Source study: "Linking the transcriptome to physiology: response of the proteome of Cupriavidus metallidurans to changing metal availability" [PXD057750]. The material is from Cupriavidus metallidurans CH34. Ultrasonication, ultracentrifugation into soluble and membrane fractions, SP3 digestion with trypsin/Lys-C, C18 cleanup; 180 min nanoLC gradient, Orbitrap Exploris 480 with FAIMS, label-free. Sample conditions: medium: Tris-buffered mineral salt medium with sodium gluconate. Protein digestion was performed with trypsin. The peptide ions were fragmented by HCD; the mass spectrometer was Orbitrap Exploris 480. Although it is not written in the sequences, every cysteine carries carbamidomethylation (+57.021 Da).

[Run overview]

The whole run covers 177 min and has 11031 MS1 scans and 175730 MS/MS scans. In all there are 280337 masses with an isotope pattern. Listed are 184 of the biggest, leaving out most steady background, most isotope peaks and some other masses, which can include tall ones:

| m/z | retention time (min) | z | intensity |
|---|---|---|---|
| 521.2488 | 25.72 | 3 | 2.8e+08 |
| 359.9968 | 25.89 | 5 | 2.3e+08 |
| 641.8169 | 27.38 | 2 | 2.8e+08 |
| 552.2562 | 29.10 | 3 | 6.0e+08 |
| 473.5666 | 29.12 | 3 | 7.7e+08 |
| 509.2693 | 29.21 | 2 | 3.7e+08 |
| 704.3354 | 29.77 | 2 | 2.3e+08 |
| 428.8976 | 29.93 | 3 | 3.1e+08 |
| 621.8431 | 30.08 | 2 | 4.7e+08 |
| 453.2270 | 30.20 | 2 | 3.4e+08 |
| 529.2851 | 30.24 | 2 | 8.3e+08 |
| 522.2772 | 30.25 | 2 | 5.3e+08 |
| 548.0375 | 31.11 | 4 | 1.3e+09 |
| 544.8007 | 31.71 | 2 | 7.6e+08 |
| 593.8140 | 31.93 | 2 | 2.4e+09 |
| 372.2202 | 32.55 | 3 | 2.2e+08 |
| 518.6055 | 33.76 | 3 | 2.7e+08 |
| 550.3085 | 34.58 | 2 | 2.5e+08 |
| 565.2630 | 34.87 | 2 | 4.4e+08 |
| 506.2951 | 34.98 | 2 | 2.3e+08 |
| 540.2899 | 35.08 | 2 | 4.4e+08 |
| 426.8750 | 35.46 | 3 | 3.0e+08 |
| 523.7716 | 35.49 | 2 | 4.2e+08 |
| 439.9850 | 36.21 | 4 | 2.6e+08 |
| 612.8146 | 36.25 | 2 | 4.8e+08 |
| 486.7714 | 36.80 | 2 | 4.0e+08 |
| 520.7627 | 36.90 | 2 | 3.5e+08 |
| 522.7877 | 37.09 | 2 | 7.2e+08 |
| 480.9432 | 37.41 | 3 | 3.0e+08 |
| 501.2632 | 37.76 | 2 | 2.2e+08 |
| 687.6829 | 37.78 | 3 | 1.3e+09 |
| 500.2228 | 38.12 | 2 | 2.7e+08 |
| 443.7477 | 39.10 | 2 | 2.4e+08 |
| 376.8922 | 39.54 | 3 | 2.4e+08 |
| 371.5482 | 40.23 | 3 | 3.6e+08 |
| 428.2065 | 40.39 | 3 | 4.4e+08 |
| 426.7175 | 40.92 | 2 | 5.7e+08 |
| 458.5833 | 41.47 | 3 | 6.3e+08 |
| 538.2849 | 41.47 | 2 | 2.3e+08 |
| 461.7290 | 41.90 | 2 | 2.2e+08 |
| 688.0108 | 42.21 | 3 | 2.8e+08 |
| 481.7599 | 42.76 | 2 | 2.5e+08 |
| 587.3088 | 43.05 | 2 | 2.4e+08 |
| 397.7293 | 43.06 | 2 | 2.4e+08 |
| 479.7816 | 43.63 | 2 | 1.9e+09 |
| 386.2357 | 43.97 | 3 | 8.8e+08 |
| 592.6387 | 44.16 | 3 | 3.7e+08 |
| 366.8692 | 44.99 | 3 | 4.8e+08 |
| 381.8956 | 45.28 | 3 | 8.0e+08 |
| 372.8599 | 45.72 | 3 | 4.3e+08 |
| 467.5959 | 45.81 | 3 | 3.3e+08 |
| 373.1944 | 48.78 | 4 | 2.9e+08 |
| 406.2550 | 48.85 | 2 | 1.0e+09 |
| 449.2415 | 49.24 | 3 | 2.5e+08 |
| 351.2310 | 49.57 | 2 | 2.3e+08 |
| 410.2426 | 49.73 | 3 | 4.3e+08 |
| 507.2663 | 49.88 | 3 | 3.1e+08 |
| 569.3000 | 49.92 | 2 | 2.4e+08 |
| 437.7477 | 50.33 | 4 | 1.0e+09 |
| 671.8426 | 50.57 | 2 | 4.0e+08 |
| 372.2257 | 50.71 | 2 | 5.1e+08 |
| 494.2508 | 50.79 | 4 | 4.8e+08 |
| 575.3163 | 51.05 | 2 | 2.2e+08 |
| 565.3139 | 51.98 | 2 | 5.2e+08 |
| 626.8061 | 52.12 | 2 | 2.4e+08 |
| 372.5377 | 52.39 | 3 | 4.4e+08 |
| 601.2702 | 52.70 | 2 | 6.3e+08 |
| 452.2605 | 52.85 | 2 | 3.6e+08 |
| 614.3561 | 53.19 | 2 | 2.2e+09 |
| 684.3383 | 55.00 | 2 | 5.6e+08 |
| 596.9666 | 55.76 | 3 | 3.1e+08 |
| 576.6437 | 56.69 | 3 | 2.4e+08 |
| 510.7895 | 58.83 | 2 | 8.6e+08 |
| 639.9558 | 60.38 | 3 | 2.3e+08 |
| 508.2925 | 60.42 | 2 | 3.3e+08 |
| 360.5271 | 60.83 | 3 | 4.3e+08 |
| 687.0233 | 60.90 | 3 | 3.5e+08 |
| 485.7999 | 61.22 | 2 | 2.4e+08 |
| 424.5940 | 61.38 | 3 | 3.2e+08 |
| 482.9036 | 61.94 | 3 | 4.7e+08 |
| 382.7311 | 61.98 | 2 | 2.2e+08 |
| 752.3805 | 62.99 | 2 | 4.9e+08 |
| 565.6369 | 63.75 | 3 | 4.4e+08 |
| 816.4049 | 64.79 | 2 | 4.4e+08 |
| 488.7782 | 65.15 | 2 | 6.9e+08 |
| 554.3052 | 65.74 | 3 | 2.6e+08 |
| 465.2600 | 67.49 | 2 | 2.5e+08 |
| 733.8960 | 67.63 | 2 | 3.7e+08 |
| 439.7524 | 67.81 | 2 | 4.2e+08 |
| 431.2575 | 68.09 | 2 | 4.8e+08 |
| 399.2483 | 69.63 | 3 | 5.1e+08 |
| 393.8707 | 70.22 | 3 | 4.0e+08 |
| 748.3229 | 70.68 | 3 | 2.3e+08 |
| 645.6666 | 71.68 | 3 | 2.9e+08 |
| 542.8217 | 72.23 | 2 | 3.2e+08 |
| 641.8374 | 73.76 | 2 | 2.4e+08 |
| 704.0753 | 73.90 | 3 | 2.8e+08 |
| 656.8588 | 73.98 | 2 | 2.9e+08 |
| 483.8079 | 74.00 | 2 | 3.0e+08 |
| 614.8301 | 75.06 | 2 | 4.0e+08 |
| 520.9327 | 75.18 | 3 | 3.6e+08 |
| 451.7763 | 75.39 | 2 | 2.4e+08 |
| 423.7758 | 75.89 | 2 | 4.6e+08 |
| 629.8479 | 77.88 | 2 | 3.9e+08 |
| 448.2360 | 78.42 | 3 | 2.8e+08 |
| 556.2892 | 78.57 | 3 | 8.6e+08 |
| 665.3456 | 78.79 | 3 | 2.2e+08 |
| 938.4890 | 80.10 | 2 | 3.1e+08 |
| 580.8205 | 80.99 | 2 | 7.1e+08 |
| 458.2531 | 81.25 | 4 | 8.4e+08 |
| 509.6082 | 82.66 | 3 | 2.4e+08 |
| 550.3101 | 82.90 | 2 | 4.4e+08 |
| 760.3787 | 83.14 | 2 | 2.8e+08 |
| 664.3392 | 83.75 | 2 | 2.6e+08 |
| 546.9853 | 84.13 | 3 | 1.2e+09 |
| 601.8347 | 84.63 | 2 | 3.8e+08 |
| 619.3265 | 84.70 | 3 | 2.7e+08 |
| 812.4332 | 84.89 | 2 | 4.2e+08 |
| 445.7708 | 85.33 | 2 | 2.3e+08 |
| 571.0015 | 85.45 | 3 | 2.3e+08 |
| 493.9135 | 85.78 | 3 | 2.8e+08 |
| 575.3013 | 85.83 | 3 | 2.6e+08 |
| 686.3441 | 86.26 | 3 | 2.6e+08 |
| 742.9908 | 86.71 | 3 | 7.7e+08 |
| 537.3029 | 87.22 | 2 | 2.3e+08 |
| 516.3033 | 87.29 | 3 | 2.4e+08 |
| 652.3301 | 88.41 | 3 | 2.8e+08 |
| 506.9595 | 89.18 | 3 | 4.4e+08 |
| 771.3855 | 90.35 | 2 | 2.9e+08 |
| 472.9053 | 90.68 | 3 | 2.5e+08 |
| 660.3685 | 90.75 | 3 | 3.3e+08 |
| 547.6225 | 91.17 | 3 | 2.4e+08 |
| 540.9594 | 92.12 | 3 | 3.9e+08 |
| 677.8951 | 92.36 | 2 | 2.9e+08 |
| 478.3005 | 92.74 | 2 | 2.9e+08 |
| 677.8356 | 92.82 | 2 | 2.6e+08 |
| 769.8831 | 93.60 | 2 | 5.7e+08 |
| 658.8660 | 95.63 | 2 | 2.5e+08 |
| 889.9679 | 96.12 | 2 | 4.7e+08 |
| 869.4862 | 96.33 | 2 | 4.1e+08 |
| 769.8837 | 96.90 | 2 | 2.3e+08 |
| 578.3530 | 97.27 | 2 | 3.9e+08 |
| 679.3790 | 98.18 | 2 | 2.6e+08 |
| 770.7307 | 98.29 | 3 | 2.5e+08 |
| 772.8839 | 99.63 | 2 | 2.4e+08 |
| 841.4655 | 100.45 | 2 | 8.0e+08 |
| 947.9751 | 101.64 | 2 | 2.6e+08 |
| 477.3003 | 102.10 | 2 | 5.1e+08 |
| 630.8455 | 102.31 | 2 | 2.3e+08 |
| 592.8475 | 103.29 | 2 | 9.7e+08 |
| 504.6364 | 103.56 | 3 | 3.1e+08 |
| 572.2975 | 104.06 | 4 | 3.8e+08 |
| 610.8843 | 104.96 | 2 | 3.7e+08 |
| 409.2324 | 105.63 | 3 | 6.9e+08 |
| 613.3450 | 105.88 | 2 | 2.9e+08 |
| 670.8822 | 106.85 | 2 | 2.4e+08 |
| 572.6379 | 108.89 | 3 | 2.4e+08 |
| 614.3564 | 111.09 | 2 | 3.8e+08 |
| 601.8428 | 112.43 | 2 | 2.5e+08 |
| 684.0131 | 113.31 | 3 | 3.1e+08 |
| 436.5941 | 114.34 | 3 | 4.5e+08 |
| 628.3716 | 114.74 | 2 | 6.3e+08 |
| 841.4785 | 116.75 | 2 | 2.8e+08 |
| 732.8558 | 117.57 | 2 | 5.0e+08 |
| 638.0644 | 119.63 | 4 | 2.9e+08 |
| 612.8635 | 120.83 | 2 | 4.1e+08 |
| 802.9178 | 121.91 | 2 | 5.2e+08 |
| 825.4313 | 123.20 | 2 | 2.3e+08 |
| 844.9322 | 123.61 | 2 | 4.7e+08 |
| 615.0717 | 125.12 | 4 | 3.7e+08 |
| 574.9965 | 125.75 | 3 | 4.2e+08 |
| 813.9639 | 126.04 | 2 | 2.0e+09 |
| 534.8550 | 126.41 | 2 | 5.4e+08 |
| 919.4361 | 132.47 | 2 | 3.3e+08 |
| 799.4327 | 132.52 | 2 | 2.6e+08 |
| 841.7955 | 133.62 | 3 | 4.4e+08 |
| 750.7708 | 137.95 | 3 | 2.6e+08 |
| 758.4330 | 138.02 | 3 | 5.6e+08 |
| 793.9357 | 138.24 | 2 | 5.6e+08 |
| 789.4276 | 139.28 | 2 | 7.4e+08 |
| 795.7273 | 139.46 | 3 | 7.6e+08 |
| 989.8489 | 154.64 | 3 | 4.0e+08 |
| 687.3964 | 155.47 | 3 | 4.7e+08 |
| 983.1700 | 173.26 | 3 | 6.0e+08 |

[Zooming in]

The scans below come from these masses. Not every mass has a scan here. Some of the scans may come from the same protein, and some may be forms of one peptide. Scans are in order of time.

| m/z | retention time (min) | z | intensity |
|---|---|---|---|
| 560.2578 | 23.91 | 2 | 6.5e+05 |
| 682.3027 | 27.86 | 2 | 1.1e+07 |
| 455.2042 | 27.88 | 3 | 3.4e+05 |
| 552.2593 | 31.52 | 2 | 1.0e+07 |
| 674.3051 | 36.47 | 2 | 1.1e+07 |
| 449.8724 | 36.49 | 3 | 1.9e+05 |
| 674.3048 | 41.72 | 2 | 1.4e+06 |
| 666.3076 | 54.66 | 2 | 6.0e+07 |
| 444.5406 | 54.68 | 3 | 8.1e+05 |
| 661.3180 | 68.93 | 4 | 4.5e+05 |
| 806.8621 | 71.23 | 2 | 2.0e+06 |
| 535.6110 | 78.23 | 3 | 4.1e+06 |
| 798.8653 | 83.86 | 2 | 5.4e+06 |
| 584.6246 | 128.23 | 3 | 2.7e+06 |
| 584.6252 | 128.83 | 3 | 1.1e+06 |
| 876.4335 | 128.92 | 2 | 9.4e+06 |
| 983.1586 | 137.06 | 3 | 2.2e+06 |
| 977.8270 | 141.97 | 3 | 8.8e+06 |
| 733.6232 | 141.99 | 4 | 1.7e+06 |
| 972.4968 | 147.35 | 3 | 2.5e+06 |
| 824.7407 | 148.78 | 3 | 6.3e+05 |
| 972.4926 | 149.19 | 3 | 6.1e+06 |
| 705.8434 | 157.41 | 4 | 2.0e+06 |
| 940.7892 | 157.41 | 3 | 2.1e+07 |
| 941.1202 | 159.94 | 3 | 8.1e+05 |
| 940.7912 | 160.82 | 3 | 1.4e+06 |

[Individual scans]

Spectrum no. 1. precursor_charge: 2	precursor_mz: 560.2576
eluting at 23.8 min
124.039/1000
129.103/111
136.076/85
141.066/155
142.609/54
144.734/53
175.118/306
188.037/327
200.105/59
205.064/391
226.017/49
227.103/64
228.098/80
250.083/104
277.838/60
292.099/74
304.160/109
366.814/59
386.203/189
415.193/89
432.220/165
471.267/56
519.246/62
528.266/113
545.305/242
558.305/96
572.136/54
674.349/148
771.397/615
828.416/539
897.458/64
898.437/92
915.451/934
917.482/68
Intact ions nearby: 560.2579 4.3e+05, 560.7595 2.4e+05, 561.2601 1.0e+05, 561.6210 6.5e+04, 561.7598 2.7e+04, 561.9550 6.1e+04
Peak identities: {"y1 +R": 175.12, "y2 +E": 304.16, "y3 +Q": 432.22, "y4 +L": 545.31, "y5 +E": 674.35, "y6 +P": 771.40, "y6²⁺": 386.20, "y7 +G": 828.42, "y8 +S": 915.45, "b2 +GM[Oxidation]": 205.06, "b3 +S": 292.10, "y3-NH3": 415.19, "y8-H2O": 897.46, "y8-NH3": 898.44, "b2-CH4SO": 141.07, "b3-CH4SO": 228.10, "int PE": 227.10}
Best hit: GM[Oxidation]SGPELQER (confidence 99%)

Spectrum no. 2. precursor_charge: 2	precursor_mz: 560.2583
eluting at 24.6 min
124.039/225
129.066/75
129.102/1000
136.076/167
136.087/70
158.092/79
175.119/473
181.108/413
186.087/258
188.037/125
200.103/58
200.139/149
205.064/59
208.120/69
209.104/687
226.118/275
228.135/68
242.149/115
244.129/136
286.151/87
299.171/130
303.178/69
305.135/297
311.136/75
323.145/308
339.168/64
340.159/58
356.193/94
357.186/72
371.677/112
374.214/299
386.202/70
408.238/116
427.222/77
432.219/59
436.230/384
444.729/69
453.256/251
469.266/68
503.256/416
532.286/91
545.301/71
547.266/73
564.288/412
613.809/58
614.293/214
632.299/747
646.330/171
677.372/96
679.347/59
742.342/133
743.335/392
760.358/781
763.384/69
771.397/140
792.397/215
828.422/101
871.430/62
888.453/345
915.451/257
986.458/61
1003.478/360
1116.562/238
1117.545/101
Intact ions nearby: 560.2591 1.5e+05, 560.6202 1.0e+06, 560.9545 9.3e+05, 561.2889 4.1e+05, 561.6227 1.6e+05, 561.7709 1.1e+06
The same precursor as scan 1. Shared peaks include that scan's b2, y1, y3, y4, y6, y6²⁺, y7 and y8.
Peak identities: {"y1 +R": 175.12, "y3 +QE": 432.22, "y4 +L": 545.30, "y6 +PE": 771.40, "y6²⁺": 386.20, "y7 +G": 828.42, "y8 +S": 915.45, "b2 +GM[Oxidation]": 205.06, "y1-NH3": 158.09, "y2-H2O": 286.15}
Best hit: GM[Oxidation]SGPELQER (confidence 90%)

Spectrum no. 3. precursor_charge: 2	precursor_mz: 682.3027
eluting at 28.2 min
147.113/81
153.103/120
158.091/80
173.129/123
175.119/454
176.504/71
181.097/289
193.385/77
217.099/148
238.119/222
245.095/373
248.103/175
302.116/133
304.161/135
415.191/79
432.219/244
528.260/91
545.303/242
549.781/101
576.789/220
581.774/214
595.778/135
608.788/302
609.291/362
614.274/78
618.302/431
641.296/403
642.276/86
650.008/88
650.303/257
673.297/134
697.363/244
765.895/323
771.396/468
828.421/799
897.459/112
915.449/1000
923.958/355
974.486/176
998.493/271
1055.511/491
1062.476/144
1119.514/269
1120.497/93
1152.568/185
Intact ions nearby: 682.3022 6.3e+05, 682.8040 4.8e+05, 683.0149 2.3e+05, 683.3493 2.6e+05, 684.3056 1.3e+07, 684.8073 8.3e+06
Compared with scan 2, this peptide measures about 244.09 Da heavier. Shared peaks include that scan's y1, y3, y4, y6, y7 and y8.
Peak identities: {"y1 +R": 175.12, "y2 +E": 304.16, "y3 +Q": 432.22, "y4 +L": 545.30, "y6 +PE": 771.40, "y7 +G": 828.42, "y8 +S": 915.45, "y9 +M[Oxidation]": 1062.48, "y10 +G": 1119.51, "y11²⁺ +P": 608.79, "b2 +M[Oxidation]P": 245.10, "b3 +G": 302.12, "y1-NH3": 158.09, "y3-NH3": 415.19, "y9-CH4SO": 998.49, "y10-CH4SO": 1055.51, "y11-CH4SO": 1152.57, "b2-CH4SO": 181.10, "b3-CH4SO": 238.12, "a2": 217.10, "p-CH4SO²⁺": 650.30, "p-H2O²⁺": 673.30, "y11²⁺ iso1": 609.29}
Best hit: M[Oxidation]PGM[Oxidation]SGPELQER (confidence 99%)

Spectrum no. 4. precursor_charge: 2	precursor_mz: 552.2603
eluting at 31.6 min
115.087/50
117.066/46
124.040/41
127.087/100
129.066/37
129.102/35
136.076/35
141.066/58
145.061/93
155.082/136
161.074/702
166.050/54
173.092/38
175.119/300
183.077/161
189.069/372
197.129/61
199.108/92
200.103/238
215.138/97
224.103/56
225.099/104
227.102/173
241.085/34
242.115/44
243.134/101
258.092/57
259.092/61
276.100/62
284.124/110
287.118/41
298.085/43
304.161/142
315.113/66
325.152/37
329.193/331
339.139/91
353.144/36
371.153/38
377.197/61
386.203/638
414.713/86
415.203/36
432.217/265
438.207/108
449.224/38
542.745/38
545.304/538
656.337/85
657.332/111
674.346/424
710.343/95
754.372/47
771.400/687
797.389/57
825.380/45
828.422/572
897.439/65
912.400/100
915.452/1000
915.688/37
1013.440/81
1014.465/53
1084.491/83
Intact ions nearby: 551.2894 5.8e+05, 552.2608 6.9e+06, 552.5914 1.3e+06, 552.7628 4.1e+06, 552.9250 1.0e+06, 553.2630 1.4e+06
Compared with scan 1, the neutral mass is about 15.99 Da lighter. Recurring here: that scan's y2, y3, y4, y5, y6, y6²⁺, y7 and y8. Moved by the same mass: scan 1's b2 to 189.07, b3 to 276.10.
Peak identities: {"y1 +R": 175.12, "y2 +E": 304.16, "y3 +Q": 432.22, "y4 +L": 545.30, "y5 +E": 674.35, "y6 +P": 771.40, "y6²⁺": 386.20, "y7 +G": 828.42, "y7²⁺": 414.71, "y8 +S": 915.45, "b2 +GM": 189.07, "b3 +S": 276.10, "y5-H2O": 656.34, "y6-NH3": 754.37, "y6-H2O²⁺": 377.20, "y8-H2O": 897.44, "y8-H2O²⁺": 449.22, "b3-H2O": 258.09, "b4-H2O": 315.11, "a2": 161.07, "int SG-CO": 117.07, "int GP-CO": 127.09, "int SG": 145.06, "int GP": 155.08, "int PE-CO": 199.11, "int EL-CO": 215.14, "int SGP-H2O": 224.10, "int PE": 227.10, "int SGP": 242.12, "int EL": 243.13, "int GPE": 284.12, "int SGPE": 371.15}
Best hit: GMSGPELQER (confidence 99%)

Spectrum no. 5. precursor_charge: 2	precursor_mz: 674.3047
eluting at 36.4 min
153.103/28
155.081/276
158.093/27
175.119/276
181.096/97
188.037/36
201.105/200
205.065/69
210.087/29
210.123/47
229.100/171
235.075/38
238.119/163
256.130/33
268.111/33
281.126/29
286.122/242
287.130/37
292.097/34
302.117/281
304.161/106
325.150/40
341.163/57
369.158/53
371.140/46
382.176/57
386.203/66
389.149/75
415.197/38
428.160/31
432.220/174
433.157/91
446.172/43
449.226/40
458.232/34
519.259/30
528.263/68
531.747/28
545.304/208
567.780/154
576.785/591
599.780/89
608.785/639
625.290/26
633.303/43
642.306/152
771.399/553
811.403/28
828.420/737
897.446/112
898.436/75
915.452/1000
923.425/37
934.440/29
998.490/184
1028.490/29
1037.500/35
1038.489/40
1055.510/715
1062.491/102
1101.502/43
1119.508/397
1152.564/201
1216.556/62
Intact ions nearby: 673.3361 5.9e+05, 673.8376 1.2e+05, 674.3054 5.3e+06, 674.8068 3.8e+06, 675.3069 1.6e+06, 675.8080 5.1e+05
Against scan 3, the neutral mass is about 16.00 Da lighter. Shared peaks include that scan's y3, y4, y6, y7, y8, y9, y10 and y11²⁺. Shifted by that mass: scan 3's b2 to 229.10, b3 to 286.12.
Peak identities: {"y1 +R": 175.12, "y2 +E": 304.16, "y3 +Q": 432.22, "y4 +L": 545.30, "y6 +PE": 771.40, "y6²⁺": 386.20, "y7 +G": 828.42, "y8 +S": 915.45, "y8²⁺": 458.23, "y9 +M[Oxidation]": 1062.49, "y9²⁺": 531.75, "y10 +G": 1119.51, "y11 +P": 1216.56, "y11²⁺": 608.79, "b2 +MP": 229.10, "b3 +G": 286.12, "b4 +M[Oxidation]": 433.16, "y1-NH3": 158.09, "y3-NH3": 415.20, "y8-H2O": 897.45, "y8-H2O²⁺": 449.23, "y9-CH4SO": 998.49, "y10-CH4SO": 1055.51, "y10-H2O": 1101.50, "y11-CH4SO": 1152.56, "y11-CH4SO²⁺": 576.79, "y11-H2O²⁺": 599.78, "b3-H2O": 268.11, "b4-CH4SO": 369.16, "a2": 201.11, "p-CH4SO²⁺": 642.31, "int PG": 155.08, "int GM[Oxidation]": 205.07, "int M[Oxidation]S": 235.08, "int GM[Oxidation]S": 292.10, "int PGM[Oxidation]": 302.12, "int PGM[Oxidation]S": 389.15, "int PGM[Oxidation]SG": 446.17}
Best hit: MPGM[Oxidation]SGPELQER (confidence 99%)

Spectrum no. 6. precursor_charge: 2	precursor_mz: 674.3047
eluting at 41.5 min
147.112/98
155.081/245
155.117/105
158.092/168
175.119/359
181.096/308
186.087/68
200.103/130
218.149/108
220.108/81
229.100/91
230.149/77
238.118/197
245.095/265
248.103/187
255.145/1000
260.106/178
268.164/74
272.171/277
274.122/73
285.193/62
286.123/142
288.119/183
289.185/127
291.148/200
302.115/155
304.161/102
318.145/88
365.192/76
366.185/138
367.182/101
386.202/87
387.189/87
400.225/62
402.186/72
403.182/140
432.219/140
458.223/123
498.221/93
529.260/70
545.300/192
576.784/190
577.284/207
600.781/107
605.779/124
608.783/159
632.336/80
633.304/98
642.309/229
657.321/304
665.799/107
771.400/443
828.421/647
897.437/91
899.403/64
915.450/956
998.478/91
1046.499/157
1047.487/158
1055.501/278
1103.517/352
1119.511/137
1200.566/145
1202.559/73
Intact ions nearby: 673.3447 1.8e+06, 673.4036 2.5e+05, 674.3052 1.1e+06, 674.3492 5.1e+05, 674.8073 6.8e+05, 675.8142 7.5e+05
Same precursor as scan 5, but 5 min later. A modification may sit on another residue here, which would move the fragments between the two sites. Recurring here: scan 5's y2, y3, y4, y6, y6²⁺, y7, y8 and y8²⁺.
Peak identities: {"y1 +R": 175.12, "y2 +E": 304.16, "y3 +Q": 432.22, "y4 +L": 545.30, "y6 +PE": 771.40, "y6²⁺": 386.20, "y7 +G": 828.42, "y8 +S": 915.45, "y8²⁺": 458.22, "y9 +M": 1046.50, "y10 +G": 1103.52, "y11 +P": 1200.57, "y11²⁺": 600.78, "b2 +M[Oxidation]P": 245.10, "b3 +G": 302.12, "y1-NH3": 158.09, "y5-NH3": 657.32, "y8-H2O": 897.44, "b2-CH4SO": 181.10, "b3-CH4SO": 238.12, "a3": 274.12, "p-CH4SO²⁺": 642.31, "p-NH3²⁺": 665.80, "int PG": 155.08, "int PGM": 286.12}
Best hit: M[Oxidation]PGMSGPELQER (confidence 98%)

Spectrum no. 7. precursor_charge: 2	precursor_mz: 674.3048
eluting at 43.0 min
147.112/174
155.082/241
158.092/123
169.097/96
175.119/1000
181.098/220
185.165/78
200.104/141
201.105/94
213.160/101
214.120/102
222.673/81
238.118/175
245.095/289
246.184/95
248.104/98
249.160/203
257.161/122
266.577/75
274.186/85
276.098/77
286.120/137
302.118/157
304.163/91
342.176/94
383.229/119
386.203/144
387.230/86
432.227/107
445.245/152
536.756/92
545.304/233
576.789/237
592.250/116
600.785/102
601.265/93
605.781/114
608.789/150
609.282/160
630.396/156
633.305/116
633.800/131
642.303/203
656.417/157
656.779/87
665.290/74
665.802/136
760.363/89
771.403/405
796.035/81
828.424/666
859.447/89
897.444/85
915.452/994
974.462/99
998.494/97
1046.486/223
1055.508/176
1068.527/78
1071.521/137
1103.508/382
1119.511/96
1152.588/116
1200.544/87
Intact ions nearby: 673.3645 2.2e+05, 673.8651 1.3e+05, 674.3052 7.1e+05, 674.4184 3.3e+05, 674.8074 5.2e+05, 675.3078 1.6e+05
The same precursor as scan 5, but 7 min later. A modification may sit on another residue here, which would move the fragments between the two sites. Shared peaks include that scan's y1, y2, y3, y4, y6, y6²⁺, y7 and y8.
Peak identities: {"y1 +R": 175.12, "y2 +E": 304.16, "y3 +Q": 432.23, "y4 +L": 545.30, "y6 +PE": 771.40, "y6²⁺": 386.20, "y7 +G": 828.42, "y8 +S": 915.45, "y9 +M": 1046.49, "y10 +G": 1103.51, "y11²⁺ +P": 600.79, "b2 +M[Oxidation]P": 245.10, "b3 +G": 302.12, "y1-NH3": 158.09, "y8-H2O": 897.44, "b2-CH4SO": 181.10, "b3-CH4SO": 238.12, "p-CH4SO²⁺": 642.30, "p-H2O²⁺": 665.29, "p-NH3²⁺": 665.80, "int PG": 155.08, "int PGM": 286.12}
Best hit: M[Oxidation]PGMSGPELQER (confidence 99%)

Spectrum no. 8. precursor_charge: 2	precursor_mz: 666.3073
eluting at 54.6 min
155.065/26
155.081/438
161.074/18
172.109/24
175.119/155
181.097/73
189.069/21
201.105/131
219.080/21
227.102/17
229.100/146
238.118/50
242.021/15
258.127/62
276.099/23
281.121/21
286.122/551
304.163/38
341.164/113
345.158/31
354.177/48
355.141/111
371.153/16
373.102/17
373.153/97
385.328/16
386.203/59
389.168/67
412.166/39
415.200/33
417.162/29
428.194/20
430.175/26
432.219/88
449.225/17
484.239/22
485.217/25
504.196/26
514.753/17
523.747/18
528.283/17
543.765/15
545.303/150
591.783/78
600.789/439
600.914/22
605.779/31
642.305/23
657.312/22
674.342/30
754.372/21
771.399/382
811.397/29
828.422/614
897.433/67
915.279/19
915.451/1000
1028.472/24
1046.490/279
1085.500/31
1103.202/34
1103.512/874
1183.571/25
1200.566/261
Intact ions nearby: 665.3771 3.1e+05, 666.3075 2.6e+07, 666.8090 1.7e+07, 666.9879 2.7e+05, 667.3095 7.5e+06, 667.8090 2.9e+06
Compared with scan 5, the neutral mass is about 15.99 Da lighter. The peaks in common include scan 5's y1, y2, y3, y4, y6, y6²⁺, y7 and y8. Moved by the same mass, divided by the ion's charge: that scan's b4 to 417.16, y9 to 1046.49, y9²⁺ to 523.75, y10 to 1103.51, y11 to 1200.57.
Peak identities: {"y1 +R": 175.12, "y2 +E": 304.16, "y3 +Q": 432.22, "y4 +L": 545.30, "y5 +E": 674.34, "y6 +P": 771.40, "y6²⁺": 386.20, "y7 +G": 828.42, "y8 +S": 915.45, "y9 +M": 1046.49, "y9²⁺": 523.75, "y10 +G": 1103.51, "y11 +P": 1200.57, "y11²⁺": 600.79, "b2 +MP": 229.10, "b3 +G": 286.12, "b4 +M": 417.16, "b5 +S": 504.20, "y4-NH3": 528.28, "y6-NH3": 754.37, "y7-NH3": 811.40, "y8-H2O": 897.43, "y8-H2O²⁺": 449.23, "y10-H2O": 1085.50, "y11-H2O²⁺": 591.78, "a2": 201.11, "a3": 258.13, "a4": 389.17, "int PG": 155.08, "int GM-CO": 161.07, "int GM": 189.07, "int MS": 219.08, "int PE": 227.10, "int GMS": 276.10, "int SGPE": 371.15, "int PGMS": 373.15, "int PGMSG": 430.18}
Best hit: MPGMSGPELQER (confidence 99%)

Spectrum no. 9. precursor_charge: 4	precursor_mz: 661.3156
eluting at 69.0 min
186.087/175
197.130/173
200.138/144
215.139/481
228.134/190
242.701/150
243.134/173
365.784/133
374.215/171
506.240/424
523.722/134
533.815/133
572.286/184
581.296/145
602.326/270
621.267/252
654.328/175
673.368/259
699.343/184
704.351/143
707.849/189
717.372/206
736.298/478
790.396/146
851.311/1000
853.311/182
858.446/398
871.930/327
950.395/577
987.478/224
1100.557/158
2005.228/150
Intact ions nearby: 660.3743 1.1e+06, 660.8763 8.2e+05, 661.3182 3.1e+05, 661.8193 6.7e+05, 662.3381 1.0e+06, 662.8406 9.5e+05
Peak identities: {"y4": 506.24, "y5 +D": 621.27, "y6 +D": 736.30, "y7 +D": 851.31, "y8 +V": 950.40, "b15²⁺": 790.40, "y9-NH3²⁺": 523.72, "b14-H2O²⁺": 707.85}
Best hit: TATPSPTPHRGETVFIVDDDEAMR (confidence 90%)

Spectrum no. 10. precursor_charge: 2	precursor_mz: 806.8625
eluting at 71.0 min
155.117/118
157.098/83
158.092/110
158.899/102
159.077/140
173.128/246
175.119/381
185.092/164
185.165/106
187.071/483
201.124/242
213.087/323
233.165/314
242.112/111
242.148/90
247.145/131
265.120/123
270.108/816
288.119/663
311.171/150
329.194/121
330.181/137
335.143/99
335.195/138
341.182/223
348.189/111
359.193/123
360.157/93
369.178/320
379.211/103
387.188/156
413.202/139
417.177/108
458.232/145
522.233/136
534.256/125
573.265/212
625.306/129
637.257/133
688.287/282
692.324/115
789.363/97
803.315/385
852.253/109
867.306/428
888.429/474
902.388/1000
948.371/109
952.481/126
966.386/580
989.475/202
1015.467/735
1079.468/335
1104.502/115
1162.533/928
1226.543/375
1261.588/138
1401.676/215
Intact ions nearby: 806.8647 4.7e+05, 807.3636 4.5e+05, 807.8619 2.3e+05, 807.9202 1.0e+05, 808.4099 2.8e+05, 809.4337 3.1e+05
Peak identities: {"y1 +R": 175.12, "y4 +EAM[Oxidation]": 522.23, "y5 +D": 637.26, "y7 +DD": 867.31, "y8 +V": 966.39, "y9 +I": 1079.47, "y10 +F": 1226.54, "b2 +GE": 187.07, "b3 +T": 288.12, "b4 +V": 387.19, "b5 +F": 534.26, "y1-NH3": 158.09, "y3-CH4SO": 329.19, "y5-CH4SO": 573.27, "y6-CH4SO": 688.29, "y7-CH4SO": 803.32, "y8-CH4SO": 902.39, "y8-H2O": 948.37, "y9-CH4SO": 1015.47, "y10-CH4SO": 1162.53, "b3-H2O": 270.11, "b4-H2O": 369.18, "a2": 159.08, "a4": 359.19, "int TVF-H2O": 330.18, "int TVF": 348.19}
Best hit: GETVFIVDDDEAM[Oxidation]R (confidence 99%)

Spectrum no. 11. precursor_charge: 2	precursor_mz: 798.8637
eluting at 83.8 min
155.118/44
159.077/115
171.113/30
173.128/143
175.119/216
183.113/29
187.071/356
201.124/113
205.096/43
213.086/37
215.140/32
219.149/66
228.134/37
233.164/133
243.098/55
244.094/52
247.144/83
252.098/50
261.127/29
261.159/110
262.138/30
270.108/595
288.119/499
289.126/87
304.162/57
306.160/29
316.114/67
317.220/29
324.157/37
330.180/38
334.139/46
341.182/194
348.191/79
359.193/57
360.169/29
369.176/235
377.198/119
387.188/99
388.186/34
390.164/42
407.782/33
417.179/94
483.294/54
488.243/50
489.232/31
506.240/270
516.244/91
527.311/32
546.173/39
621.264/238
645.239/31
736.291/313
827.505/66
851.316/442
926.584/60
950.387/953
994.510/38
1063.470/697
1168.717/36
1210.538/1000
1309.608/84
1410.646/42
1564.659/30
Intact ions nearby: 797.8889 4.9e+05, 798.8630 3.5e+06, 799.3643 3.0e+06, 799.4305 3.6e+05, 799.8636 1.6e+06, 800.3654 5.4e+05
Compared with scan 10, the neutral mass is about 16.00 Da lighter. Shared peaks include that scan's b2, b3, b4 and y1. Moved by the same mass: that scan's y4 to 506.24, y5 to 621.26, y7 to 851.32, y8 to 950.39, y9 to 1063.47.
Peak identities: {"y1 +R": 175.12, "y2 +M": 306.16, "y3 +A": 377.20, "y4 +E": 506.24, "y5 +D": 621.26, "y6 +D": 736.29, "y7 +D": 851.32, "y8 +V": 950.39, "y9 +I": 1063.47, "y10 +F": 1210.54, "y11 +V": 1309.61, "y12 +T": 1410.65, "b2 +GE": 187.07, "b3 +T": 288.12, "b4 +V": 387.19, "y3-NH3": 360.17, "b3-H2O": 270.11, "b4-H2O": 369.18, "b5-H2O": 516.24, "a2": 159.08, "a4": 359.19, "int TV-CO": 173.13, "int TV-H2O": 183.11, "int TV": 201.12, "int VF-CO": 219.15, "int FI-CO": 233.16, "int VF": 247.14, "int FI": 261.16, "int DEA": 316.11, "int TVF-H2O": 330.18, "int TVF": 348.19}
Best hit: GETVFIVDDDEAMR (confidence 99%)

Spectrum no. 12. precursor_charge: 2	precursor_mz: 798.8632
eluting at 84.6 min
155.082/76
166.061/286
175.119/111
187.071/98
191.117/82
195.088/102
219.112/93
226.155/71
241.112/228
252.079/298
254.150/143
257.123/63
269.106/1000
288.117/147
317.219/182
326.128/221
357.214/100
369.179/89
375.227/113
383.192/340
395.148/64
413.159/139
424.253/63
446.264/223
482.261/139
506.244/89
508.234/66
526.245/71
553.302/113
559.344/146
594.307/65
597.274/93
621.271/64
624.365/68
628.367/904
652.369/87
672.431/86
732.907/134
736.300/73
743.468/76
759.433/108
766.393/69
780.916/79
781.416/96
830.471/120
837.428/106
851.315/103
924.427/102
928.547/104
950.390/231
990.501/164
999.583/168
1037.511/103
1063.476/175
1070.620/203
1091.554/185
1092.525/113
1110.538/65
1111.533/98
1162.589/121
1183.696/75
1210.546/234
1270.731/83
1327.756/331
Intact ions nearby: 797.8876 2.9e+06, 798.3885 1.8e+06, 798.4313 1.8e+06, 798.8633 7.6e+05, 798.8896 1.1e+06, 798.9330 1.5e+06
The same precursor as scan 11. Shared peaks include scan 11's y1, y4, y5, y6, y7, y8, y9 and y10.
Peak identities: {"y1 +R": 175.12, "y4 +EAM": 506.24, "y5 +D": 621.27, "y6 +D": 736.30, "y7 +D": 851.32, "y8 +V": 950.39, "y9 +I": 1063.48, "y10 +F": 1210.55, "b2 +GE": 187.07, "b3 +T": 288.12, "b4-H2O": 369.18}
Best hit: GETVFIVDDDEAMR (confidence 90%)
Likely co-fragmented peptide: MHGSLAANAALLEGIK/2 at m/z 798.43, with b2 269.11, y3 317.22, b3 326.13, b4 413.16, y4 446.26, b5 526.25, y5 559.34, y6 672.43, y7 743.47, y9 928.55, y10 999.58, y11 1070.62, y14 1327.76

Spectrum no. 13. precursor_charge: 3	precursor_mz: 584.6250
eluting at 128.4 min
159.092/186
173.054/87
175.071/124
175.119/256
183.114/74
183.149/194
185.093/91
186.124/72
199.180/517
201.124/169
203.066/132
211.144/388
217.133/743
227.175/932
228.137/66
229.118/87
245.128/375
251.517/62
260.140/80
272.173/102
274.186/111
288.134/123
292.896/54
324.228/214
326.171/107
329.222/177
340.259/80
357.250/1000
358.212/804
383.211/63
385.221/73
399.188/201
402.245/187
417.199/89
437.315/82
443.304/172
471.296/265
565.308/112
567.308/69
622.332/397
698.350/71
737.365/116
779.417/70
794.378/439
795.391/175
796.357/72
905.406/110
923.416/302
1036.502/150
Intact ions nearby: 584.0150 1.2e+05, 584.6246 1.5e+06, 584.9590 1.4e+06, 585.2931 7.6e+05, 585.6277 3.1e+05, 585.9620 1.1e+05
Peak identities: {"y1 +R": 175.12, "y2 +V": 274.19, "y3 +Q": 402.25, "y4 +Y": 565.31, "y5 +G": 622.33, "y6 +N[Deamidated]": 737.37, "y7 +G": 794.38, "y8 +E": 923.42, "y9 +L": 1036.50, "b2 +DS": 203.07, "b4 +LT": 417.20, "y3-NH3": 385.22, "y8-H2O": 905.41, "b4-H2O": 399.19, "b6-H2O": 698.35, "a2": 175.07, "immonium W": 159.09}
Best hit: DSLTWLLEGN[Deamidated]GYQVR (confidence 99%)

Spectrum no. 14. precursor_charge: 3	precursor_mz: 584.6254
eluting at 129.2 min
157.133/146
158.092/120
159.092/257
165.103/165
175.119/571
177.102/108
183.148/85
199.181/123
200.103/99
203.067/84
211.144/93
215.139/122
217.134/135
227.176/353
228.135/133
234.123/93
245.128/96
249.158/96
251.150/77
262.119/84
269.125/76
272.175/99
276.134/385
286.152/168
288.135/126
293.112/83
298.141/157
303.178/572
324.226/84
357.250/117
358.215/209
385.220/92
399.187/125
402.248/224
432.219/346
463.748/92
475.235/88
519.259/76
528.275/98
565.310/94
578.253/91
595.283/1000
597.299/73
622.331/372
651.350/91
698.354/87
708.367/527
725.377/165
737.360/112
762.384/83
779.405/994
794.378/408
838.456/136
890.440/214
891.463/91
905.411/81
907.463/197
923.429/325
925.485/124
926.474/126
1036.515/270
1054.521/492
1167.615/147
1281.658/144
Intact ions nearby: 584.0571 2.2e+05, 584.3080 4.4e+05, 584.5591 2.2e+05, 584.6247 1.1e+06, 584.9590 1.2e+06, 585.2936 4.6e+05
The same precursor as scan 13. The peaks in common include that scan's y1, y3, y4, y5, y6, y7, y8 and y9.
Peak identities: {"y1 +R": 175.12, "y3 +QV": 402.25, "y4 +Y": 565.31, "y5 +G": 622.33, "y6 +N[Deamidated]": 737.36, "y7 +G": 794.38, "y8 +E": 923.43, "y9 +L": 1036.52, "b2 +DS": 203.07, "y1-NH3": 158.09, "y3-NH3": 385.22, "y8-H2O": 905.41, "b3-H2O": 298.14, "b4-H2O": 399.19, "b6-H2O": 698.35, "immonium W": 159.09}
Best hit: DSLTWLLEGN[Deamidated]GYQVR (confidence 95%)

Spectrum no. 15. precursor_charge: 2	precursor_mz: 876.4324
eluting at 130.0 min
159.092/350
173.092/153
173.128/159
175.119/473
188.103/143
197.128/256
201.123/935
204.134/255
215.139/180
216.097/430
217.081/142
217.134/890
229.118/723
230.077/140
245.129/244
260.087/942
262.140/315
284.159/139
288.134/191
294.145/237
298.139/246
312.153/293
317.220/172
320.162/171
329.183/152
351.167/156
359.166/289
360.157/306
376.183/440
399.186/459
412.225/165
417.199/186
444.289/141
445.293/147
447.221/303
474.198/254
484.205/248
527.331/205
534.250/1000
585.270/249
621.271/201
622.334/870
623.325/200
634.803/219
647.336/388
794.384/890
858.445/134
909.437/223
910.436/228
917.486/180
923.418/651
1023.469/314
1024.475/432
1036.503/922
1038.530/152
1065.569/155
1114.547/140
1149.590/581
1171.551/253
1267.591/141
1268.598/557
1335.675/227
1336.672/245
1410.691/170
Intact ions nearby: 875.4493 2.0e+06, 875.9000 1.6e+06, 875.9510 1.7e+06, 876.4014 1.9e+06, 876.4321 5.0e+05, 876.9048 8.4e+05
The same neutral mass as scan 13, in a different charge state, but 2 min later. Shared peaks include that scan's b4, y1, y5, y7, y8 and y9.
Peak identities: {"y1 +R": 175.12, "y5": 622.33, "y7 +GN[Deamidated]": 794.38, "y8 +E": 923.42, "y9 +L": 1036.50, "y10 +L": 1149.59, "y11 +W": 1335.68, "b4": 417.20, "b3-H2O": 298.14, "b4-H2O": 399.19, "b5-H2O": 585.27, "int GN[Deamidated]G": 230.08, "immonium W": 159.09, "y11 iso1": 1336.67}
Best hit: DSLTWLLEGN[Deamidated]GYQVR (confidence 95%)

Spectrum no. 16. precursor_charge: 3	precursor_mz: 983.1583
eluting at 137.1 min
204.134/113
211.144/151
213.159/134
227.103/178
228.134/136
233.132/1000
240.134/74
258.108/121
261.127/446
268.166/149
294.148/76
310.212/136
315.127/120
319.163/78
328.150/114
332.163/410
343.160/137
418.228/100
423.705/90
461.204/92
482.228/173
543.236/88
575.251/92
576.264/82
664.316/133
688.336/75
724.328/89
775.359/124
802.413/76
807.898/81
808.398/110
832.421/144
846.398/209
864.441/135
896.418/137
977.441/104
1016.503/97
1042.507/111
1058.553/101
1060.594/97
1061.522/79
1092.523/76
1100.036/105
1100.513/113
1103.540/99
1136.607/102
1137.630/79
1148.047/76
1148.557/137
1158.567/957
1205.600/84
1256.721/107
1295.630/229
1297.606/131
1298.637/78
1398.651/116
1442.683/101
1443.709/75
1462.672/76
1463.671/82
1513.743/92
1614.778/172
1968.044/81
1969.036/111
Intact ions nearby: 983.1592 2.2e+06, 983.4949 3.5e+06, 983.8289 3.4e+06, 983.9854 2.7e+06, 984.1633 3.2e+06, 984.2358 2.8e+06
Peak identities: no ion series assigned
Best hit: not identified

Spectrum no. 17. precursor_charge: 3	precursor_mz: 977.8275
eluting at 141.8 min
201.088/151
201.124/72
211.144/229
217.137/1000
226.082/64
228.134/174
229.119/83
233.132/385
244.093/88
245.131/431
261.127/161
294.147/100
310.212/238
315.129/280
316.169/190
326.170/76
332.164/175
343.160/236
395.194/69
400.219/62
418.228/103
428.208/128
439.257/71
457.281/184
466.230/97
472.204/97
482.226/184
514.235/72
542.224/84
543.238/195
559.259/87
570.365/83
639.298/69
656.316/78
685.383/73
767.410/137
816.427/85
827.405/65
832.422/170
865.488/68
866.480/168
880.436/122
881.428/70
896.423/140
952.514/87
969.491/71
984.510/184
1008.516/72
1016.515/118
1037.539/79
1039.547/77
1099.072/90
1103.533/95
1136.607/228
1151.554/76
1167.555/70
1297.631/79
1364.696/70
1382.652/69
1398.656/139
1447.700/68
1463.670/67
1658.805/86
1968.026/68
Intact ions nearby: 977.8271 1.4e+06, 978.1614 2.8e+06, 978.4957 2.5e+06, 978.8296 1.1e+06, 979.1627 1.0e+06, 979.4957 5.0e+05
Peak identities: {"y2 +M[Oxidation]K": 294.15, "y3 +T": 395.19, "y4 +S": 482.23, "y8": 896.42, "y11 +GDV": 1167.56, "y19²⁺": 1016.52, "b2 +MI": 245.13, "b3 +A": 316.17, "b5 +EN": 559.26, "y4-CH4SO": 418.23, "y8-CH4SO": 832.42, "y11-CH4SO": 1103.53, "y19-CH4SO": 1968.03, "y19-CH4SO²⁺": 984.51, "b5-NH3": 542.22, "a2": 217.14, "int PIV": 310.21, "int AEN": 315.13, "int DIP": 326.17, "int NID": 343.16, "int IDIP": 439.26, "int PIVF": 457.28, "int ENID": 472.20, "int PIVFI": 570.37}
Best hit: MIAENIDIPIVFITGHGDVPM[Oxidation]AVSTM[Oxidation]K (confidence 90%)

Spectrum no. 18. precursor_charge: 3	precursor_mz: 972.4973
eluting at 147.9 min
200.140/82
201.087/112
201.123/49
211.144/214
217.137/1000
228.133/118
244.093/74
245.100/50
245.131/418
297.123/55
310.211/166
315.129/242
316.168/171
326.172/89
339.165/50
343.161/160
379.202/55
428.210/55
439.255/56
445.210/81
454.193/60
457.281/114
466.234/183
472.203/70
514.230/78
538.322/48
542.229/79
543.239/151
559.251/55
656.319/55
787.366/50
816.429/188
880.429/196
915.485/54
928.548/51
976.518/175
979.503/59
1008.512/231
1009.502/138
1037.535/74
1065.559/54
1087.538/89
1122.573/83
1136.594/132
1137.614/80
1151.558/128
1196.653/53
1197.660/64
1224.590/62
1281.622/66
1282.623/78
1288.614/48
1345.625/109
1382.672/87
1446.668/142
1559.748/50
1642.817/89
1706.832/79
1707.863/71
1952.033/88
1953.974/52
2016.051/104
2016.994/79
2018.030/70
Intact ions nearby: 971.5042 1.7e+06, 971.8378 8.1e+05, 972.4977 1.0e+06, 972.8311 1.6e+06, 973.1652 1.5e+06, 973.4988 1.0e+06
Against scan 17, this peptide measures about 15.99 Da lighter. The peaks in common include that scan's b2, b3 and b5. Moved by the same mass, divided by the ion's charge: scan 17's y3 to 379.20, y4 to 466.23, y8 to 880.43, y11 to 1151.56, y19²⁺ to 1008.51.
Peak identities: {"y3 +TMK": 379.20, "y4 +S": 466.23, "y8": 880.43, "y9 +V": 979.50, "y11 +GD": 1151.56, "y12 +H": 1288.61, "y13 +G": 1345.63, "y14 +T": 1446.67, "y15 +I": 1559.75, "y16 +F": 1706.83, "y19 +PIV": 2016.05, "y19²⁺": 1008.51, "y21²⁺ +DI": 1122.57, "b2 +MI": 245.13, "b3 +A": 316.17, "b4 +E": 445.21, "b5 +N": 559.25, "b7 +ID": 787.37, "y8-CH4SO": 816.43, "y13-CH4SO": 1281.62, "y14-CH4SO": 1382.67, "y16-CH4SO": 1642.82, "y19-CH4SO": 1952.03, "y19-CH4SO²⁺": 976.52, "b5-NH3": 542.23, "b19-H2O": 2018.03, "a2": 217.14, "int NI-CO": 200.14, "int AE": 201.09, "int IP": 211.14, "int NI": 228.13, "int EN": 244.09, "int PIV": 310.21, "int AEN": 315.13, "int DIP": 326.17, "int NID": 343.16, "int IDIP": 439.26, "int PIVF": 457.28, "int ENID": 472.20, "y13-CH4SO iso1": 1282.62}
Best hit: MIAENIDIPIVFITGHGDVPM[Oxidation]AVSTMK (confidence 99%)

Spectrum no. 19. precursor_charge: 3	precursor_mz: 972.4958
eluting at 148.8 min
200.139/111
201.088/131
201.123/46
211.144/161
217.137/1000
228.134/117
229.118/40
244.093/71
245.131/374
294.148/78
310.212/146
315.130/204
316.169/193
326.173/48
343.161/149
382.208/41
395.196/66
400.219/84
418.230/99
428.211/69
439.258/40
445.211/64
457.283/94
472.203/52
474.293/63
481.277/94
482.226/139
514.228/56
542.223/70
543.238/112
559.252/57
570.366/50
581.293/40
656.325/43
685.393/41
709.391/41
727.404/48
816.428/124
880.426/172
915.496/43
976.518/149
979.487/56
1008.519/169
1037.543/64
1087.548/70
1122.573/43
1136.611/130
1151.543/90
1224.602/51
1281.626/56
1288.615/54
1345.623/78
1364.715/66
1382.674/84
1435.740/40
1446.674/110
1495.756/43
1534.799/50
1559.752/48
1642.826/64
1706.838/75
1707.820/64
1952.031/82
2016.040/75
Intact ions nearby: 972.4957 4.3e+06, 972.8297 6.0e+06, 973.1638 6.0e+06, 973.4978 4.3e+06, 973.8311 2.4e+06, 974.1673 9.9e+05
Same precursor as scan 18. A modification may sit on another residue here, which would move the fragments between the two sites. Recurring here: scan 18's y12, y13, y14, y15, y16, y19, y19²⁺ and y21²⁺.
Peak identities: {"y2 +M[Oxidation]K": 294.15, "y3 +T": 395.20, "y4 +S": 482.23, "y5 +V": 581.29, "y8 +PMA": 880.43, "y9 +V": 979.49, "y11 +GD": 1151.54, "y12 +H": 1288.62, "y13 +G": 1345.62, "y14 +T": 1446.67, "y15 +I": 1559.75, "y16 +F": 1706.84, "y19 +PIV": 2016.04, "y19²⁺": 1008.52, "y21²⁺ +DI": 1122.57, "b2 +MI": 245.13, "b3 +A": 316.17, "b4 +E": 445.21, "b5 +N": 559.25, "y4-CH4SO": 418.23, "y8-CH4SO": 816.43, "y9-CH4SO": 915.50, "y11-CH4SO": 1087.55, "y12-CH4SO": 1224.60, "y13-CH4SO": 1281.63, "y14-CH4SO": 1382.67, "y15-CH4SO": 1495.76, "y16-CH4SO": 1642.83, "y19-CH4SO": 1952.03, "y19-CH4SO²⁺": 976.52, "b5-NH3": 542.22, "a2": 217.14, "int NI-CO": 200.14, "int AE": 201.09, "int ID-CO": 201.12, "int IP": 211.14, "int NI": 228.13, "int ID": 229.12, "int EN": 244.09, "int PIV": 310.21, "int AEN": 315.13, "int DIP": 326.17, "int NID": 343.16, "int IAEN": 428.21, "int IDIP": 439.26, "int PIVF": 457.28, "int ENID": 472.20, "int PIVFI": 570.37}
Best hit: MIAENIDIPIVFITGHGDVPMAVSTM[Oxidation]K (confidence 99%)

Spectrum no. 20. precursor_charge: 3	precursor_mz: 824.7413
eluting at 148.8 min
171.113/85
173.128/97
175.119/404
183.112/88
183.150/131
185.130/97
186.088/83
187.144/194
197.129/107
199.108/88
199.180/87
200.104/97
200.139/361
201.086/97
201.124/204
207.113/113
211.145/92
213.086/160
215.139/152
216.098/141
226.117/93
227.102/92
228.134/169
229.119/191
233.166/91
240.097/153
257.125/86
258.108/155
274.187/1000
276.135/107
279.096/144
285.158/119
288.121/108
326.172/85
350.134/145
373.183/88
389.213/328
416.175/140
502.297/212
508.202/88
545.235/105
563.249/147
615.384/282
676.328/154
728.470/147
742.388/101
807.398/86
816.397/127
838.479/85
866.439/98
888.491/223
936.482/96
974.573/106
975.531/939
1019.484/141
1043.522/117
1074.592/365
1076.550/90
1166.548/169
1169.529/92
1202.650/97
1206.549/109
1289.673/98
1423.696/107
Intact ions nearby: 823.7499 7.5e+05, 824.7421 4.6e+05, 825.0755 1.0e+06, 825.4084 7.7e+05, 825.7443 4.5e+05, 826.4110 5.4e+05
Peak identities: {"y1 +R": 175.12, "y2 +V": 274.19, "y3 +D": 389.21, "y4 +L": 502.30, "y5 +I": 615.38, "y6 +L": 728.47, "y7 +C": 888.49, "y8 +S": 975.53, "y9 +V": 1074.59, "y10 +Q": 1202.65, "y11 +S": 1289.67, "b3 +SAE": 288.12, "b4 +Q": 416.18, "b5 +F": 563.25, "b6 +L": 676.33, "b5-H2O": 545.24, "b8-H2O": 816.40, "int LS-CO": 173.13, "int LS-H2O": 183.11, "int QV-CO": 200.14, "int AE": 201.09, "int LS": 201.12, "int SQ": 216.10, "int QV": 228.13, "int LD": 229.12, "int EQ-H2O": 240.10, "int EQ": 258.11, "int QF": 276.14, "int YD": 279.10, "int AYD": 350.13}
Best hit: SAEQFLSAYDASQVSCLILDVR (confidence 99%)

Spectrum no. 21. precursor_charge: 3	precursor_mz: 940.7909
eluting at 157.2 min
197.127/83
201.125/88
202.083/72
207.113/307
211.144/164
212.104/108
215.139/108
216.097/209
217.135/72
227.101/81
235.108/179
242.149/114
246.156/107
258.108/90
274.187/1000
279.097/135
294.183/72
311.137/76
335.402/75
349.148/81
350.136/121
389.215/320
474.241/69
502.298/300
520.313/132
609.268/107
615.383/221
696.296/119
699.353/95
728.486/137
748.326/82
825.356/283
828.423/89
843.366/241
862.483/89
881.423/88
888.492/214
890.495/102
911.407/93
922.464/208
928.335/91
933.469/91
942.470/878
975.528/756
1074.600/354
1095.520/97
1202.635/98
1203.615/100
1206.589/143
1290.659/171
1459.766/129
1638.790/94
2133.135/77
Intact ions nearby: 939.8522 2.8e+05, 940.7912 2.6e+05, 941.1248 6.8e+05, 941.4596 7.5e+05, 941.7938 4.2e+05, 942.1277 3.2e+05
Compared with scan 20, the neutral mass is about 348.15 Da heavier. Shared peaks include that scan's y2, y3, y4, y5, y7, y8, y9 and y10. Shifted by that mass: that scan's b5 to 911.41 (b8 here).
Peak identities: {"y2 +VR": 274.19, "y3 +D": 389.22, "y4 +L": 502.30, "y5 +I": 615.38, "y7 +CL": 888.49, "y8 +S": 975.53, "y9 +V": 1074.60, "y10 +Q": 1202.64, "y14": 1638.79, "b2 +SF": 235.11, "b3 +N": 349.15, "b8": 911.41, "a2": 207.11, "int LS": 201.13, "int NS": 202.08, "int SQ": 216.10, "int EQ": 258.11, "int YD": 279.10, "int AYD": 350.14, "int SCLI": 474.24}
Best hit: SFNSAEQFLSAYDASQVSCLILDVR (confidence 99%)

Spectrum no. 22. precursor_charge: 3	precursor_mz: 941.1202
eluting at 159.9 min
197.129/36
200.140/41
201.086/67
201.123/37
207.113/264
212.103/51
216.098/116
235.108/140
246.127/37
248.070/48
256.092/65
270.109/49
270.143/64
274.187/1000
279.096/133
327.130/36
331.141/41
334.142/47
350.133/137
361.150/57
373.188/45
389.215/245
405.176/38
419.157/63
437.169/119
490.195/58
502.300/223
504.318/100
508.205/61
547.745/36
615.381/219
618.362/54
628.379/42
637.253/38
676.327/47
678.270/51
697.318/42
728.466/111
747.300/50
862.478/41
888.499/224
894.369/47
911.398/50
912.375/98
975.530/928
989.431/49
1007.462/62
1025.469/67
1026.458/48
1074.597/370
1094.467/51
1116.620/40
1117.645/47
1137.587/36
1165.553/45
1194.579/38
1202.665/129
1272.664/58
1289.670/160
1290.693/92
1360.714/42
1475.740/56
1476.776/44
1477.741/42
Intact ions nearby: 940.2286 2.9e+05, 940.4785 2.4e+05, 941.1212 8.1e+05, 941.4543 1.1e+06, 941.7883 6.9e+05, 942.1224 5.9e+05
Against scan 21, the neutral mass is about 0.99 Da heavier. Shared peaks include that scan's b2, y2, y3, y4, y5, y7, y8 and y9. Moved by the same mass: scan 21's b3 to 350.13, b8 to 912.38.
Peak identities: {"y2 +VR": 274.19, "y3 +D": 389.22, "y4 +L": 502.30, "y5 +I": 615.38, "y6 +L": 728.47, "y7 +C": 888.50, "y8 +S": 975.53, "y9 +V": 1074.60, "y10 +Q": 1202.67, "y12 +AS": 1360.71, "y13 +D": 1475.74, "b2 +SF": 235.11, "b3 +N[Deamidated]": 350.13, "b4 +S": 437.17, "b5 +A": 508.21, "b6 +E": 637.25, "b8 +QF": 912.38, "b9 +L": 1025.47, "y11-NH3": 1272.66, "b4-H2O": 419.16, "b5-H2O": 490.20, "b7-H2O": 747.30, "b8-H2O": 894.37, "b10-H2O": 1094.47, "a2": 207.11, "int AE": 201.09, "int LS": 201.12, "int SQ": 216.10, "int SC": 248.07, "int YD": 279.10, "int EQF": 405.18}
Best hit: SFN[Deamidated]SAEQFLSAYDASQVSCLILDVR (confidence 98%)

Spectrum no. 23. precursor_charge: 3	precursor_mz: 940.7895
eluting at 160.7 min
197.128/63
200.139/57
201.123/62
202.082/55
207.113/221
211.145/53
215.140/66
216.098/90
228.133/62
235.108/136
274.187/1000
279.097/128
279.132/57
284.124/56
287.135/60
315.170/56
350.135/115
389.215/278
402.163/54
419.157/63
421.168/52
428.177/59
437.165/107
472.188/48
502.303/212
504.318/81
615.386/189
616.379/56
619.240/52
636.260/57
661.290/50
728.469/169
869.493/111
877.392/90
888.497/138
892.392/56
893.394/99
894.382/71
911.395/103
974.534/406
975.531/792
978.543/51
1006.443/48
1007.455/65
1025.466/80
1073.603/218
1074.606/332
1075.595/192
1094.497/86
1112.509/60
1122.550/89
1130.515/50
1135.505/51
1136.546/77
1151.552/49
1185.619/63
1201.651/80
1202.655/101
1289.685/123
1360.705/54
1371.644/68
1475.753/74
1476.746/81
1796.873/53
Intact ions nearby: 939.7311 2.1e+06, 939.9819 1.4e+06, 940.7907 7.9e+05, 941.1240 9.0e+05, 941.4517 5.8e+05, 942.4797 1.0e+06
The same precursor as scan 21, but 4 min later. Shared peaks include that scan's y2, y3, y4, y5, y7, y8, y9 and y10.
Peak identities: {"y2 +VR": 274.19, "y3 +D": 389.22, "y4 +L": 502.30, "y5 +I": 615.39, "y6 +L": 728.47, "y7 +C": 888.50, "y8 +S": 975.53, "y9 +V": 1074.61, "y10 +Q": 1202.66, "y11 +S": 1289.69, "y12 +A": 1360.71, "y13 +D": 1475.75, "y16 +SAY": 1796.87, "b2 +SF": 235.11, "b6": 636.26, "b8 +QF": 911.40, "y10-NH3": 1185.62, "b4-NH3": 419.16, "b6-NH3": 619.24, "b8-H2O": 893.39, "b9-NH3": 1007.46, "b10-NH3": 1094.50, "a2": 207.11, "int QV-CO": 200.14, "int LS": 201.12, "int NS": 202.08, "int SQ": 216.10, "int QV": 228.13, "int YD": 279.10, "int ASQ": 287.14, "int AYD": 350.14, "int NSAE": 402.16, "int SAYD": 437.17, "y13 iso1": 1476.75}
Best hit: SFNSAEQFLSAYDASQVSCLILDVR (confidence 99%)

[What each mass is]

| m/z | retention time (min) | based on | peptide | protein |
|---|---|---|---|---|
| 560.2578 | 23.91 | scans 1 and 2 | GM[Oxidation]SGPELQER | Two component transcriptional regulator, LuxR family (Q1LP46) |
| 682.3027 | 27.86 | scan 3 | M[Oxidation]PGM[Oxidation]SGPELQER | Two component transcriptional regulator, LuxR family (Q1LP46) |
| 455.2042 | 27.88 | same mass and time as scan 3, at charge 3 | M[Oxidation]PGM[Oxidation]SGPELQER | Two component transcriptional regulator, LuxR family (Q1LP46) |
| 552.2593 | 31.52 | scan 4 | GMSGPELQER | Two component transcriptional regulator, LuxR family (Q1LP46) |
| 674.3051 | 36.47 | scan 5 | MPGM[Oxidation]SGPELQER | Two component transcriptional regulator, LuxR family (Q1LP46) |
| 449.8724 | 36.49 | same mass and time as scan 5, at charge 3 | MPGM[Oxidation]SGPELQER | Two component transcriptional regulator, LuxR family (Q1LP46) |
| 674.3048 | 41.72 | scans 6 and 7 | M[Oxidation]PGMSGPELQER | Two component transcriptional regulator, LuxR family (Q1LP46) |
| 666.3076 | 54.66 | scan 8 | MPGMSGPELQER | Two component transcriptional regulator, LuxR family (Q1LP46) |
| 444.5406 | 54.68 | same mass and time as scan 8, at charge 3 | MPGMSGPELQER | Two component transcriptional regulator, LuxR family (Q1LP46) |
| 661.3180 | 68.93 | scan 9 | TATPSPTPHRGETVFIVDDDEAMR | Two component transcriptional regulator, LuxR family (Q1LP46) |
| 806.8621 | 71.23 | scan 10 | GETVFIVDDDEAM[Oxidation]R | Two component transcriptional regulator, LuxR family (Q1LP46) |
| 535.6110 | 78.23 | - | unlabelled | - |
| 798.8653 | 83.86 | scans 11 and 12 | GETVFIVDDDEAMR | Two component transcriptional regulator, LuxR family (Q1LP46) |
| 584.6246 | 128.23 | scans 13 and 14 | DSLTWLLEGN[Deamidated]GYQVR | Two component transcriptional regulator, LuxR family (Q1LP46) |
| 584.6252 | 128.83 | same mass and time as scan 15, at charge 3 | DSLTWLLEGN[Deamidated]GYQVR | Two component transcriptional regulator, LuxR family (Q1LP46) |
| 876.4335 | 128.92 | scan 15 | DSLTWLLEGN[Deamidated]GYQVR | Two component transcriptional regulator, LuxR family (Q1LP46) |
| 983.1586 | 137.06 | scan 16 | unlabelled | - |
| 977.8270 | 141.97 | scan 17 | MIAENIDIPIVFITGHGDVPM[Oxidation]AVSTM[Oxidation]K | Two component transcriptional regulator, LuxR family (Q1LP46) |
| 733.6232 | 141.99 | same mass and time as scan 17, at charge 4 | MIAENIDIPIVFITGHGDVPM[Oxidation]AVSTM[Oxidation]K | Two component transcriptional regulator, LuxR family (Q1LP46) |
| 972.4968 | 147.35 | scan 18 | MIAENIDIPIVFITGHGDVPM[Oxidation]AVSTMK | Two component transcriptional regulator, LuxR family (Q1LP46) |
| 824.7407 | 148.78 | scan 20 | SAEQFLSAYDASQVSCLILDVR | Two component transcriptional regulator, LuxR family (Q1LP46) |
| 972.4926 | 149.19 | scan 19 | MIAENIDIPIVFITGHGDVPMAVSTM[Oxidation]K | Two component transcriptional regulator, LuxR family (Q1LP46) |
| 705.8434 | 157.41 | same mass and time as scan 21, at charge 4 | SFNSAEQFLSAYDASQVSCLILDVR | Two component transcriptional regulator, LuxR family (Q1LP46) |
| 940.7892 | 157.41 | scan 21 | SFNSAEQFLSAYDASQVSCLILDVR | Two component transcriptional regulator, LuxR family (Q1LP46) |
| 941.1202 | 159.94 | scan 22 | SFN[Deamidated]SAEQFLSAYDASQVSCLILDVR | Two component transcriptional regulator, LuxR family (Q1LP46) |
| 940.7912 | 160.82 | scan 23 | SFNSAEQFLSAYDASQVSCLILDVR | Two component transcriptional regulator, LuxR family (Q1LP46) |

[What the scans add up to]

- Scans 1, 2, 3, 4, 5, 6, 7, 8, 9, 10, 11, 12, 13, 14, 15, 17, 18, 19, 20, 21, 22 and 23: 8 peptides of Two component transcriptional regulator, LuxR family (Rmet_1194, Q1LP46). These scans cover residues 2-104 of its 210 residues.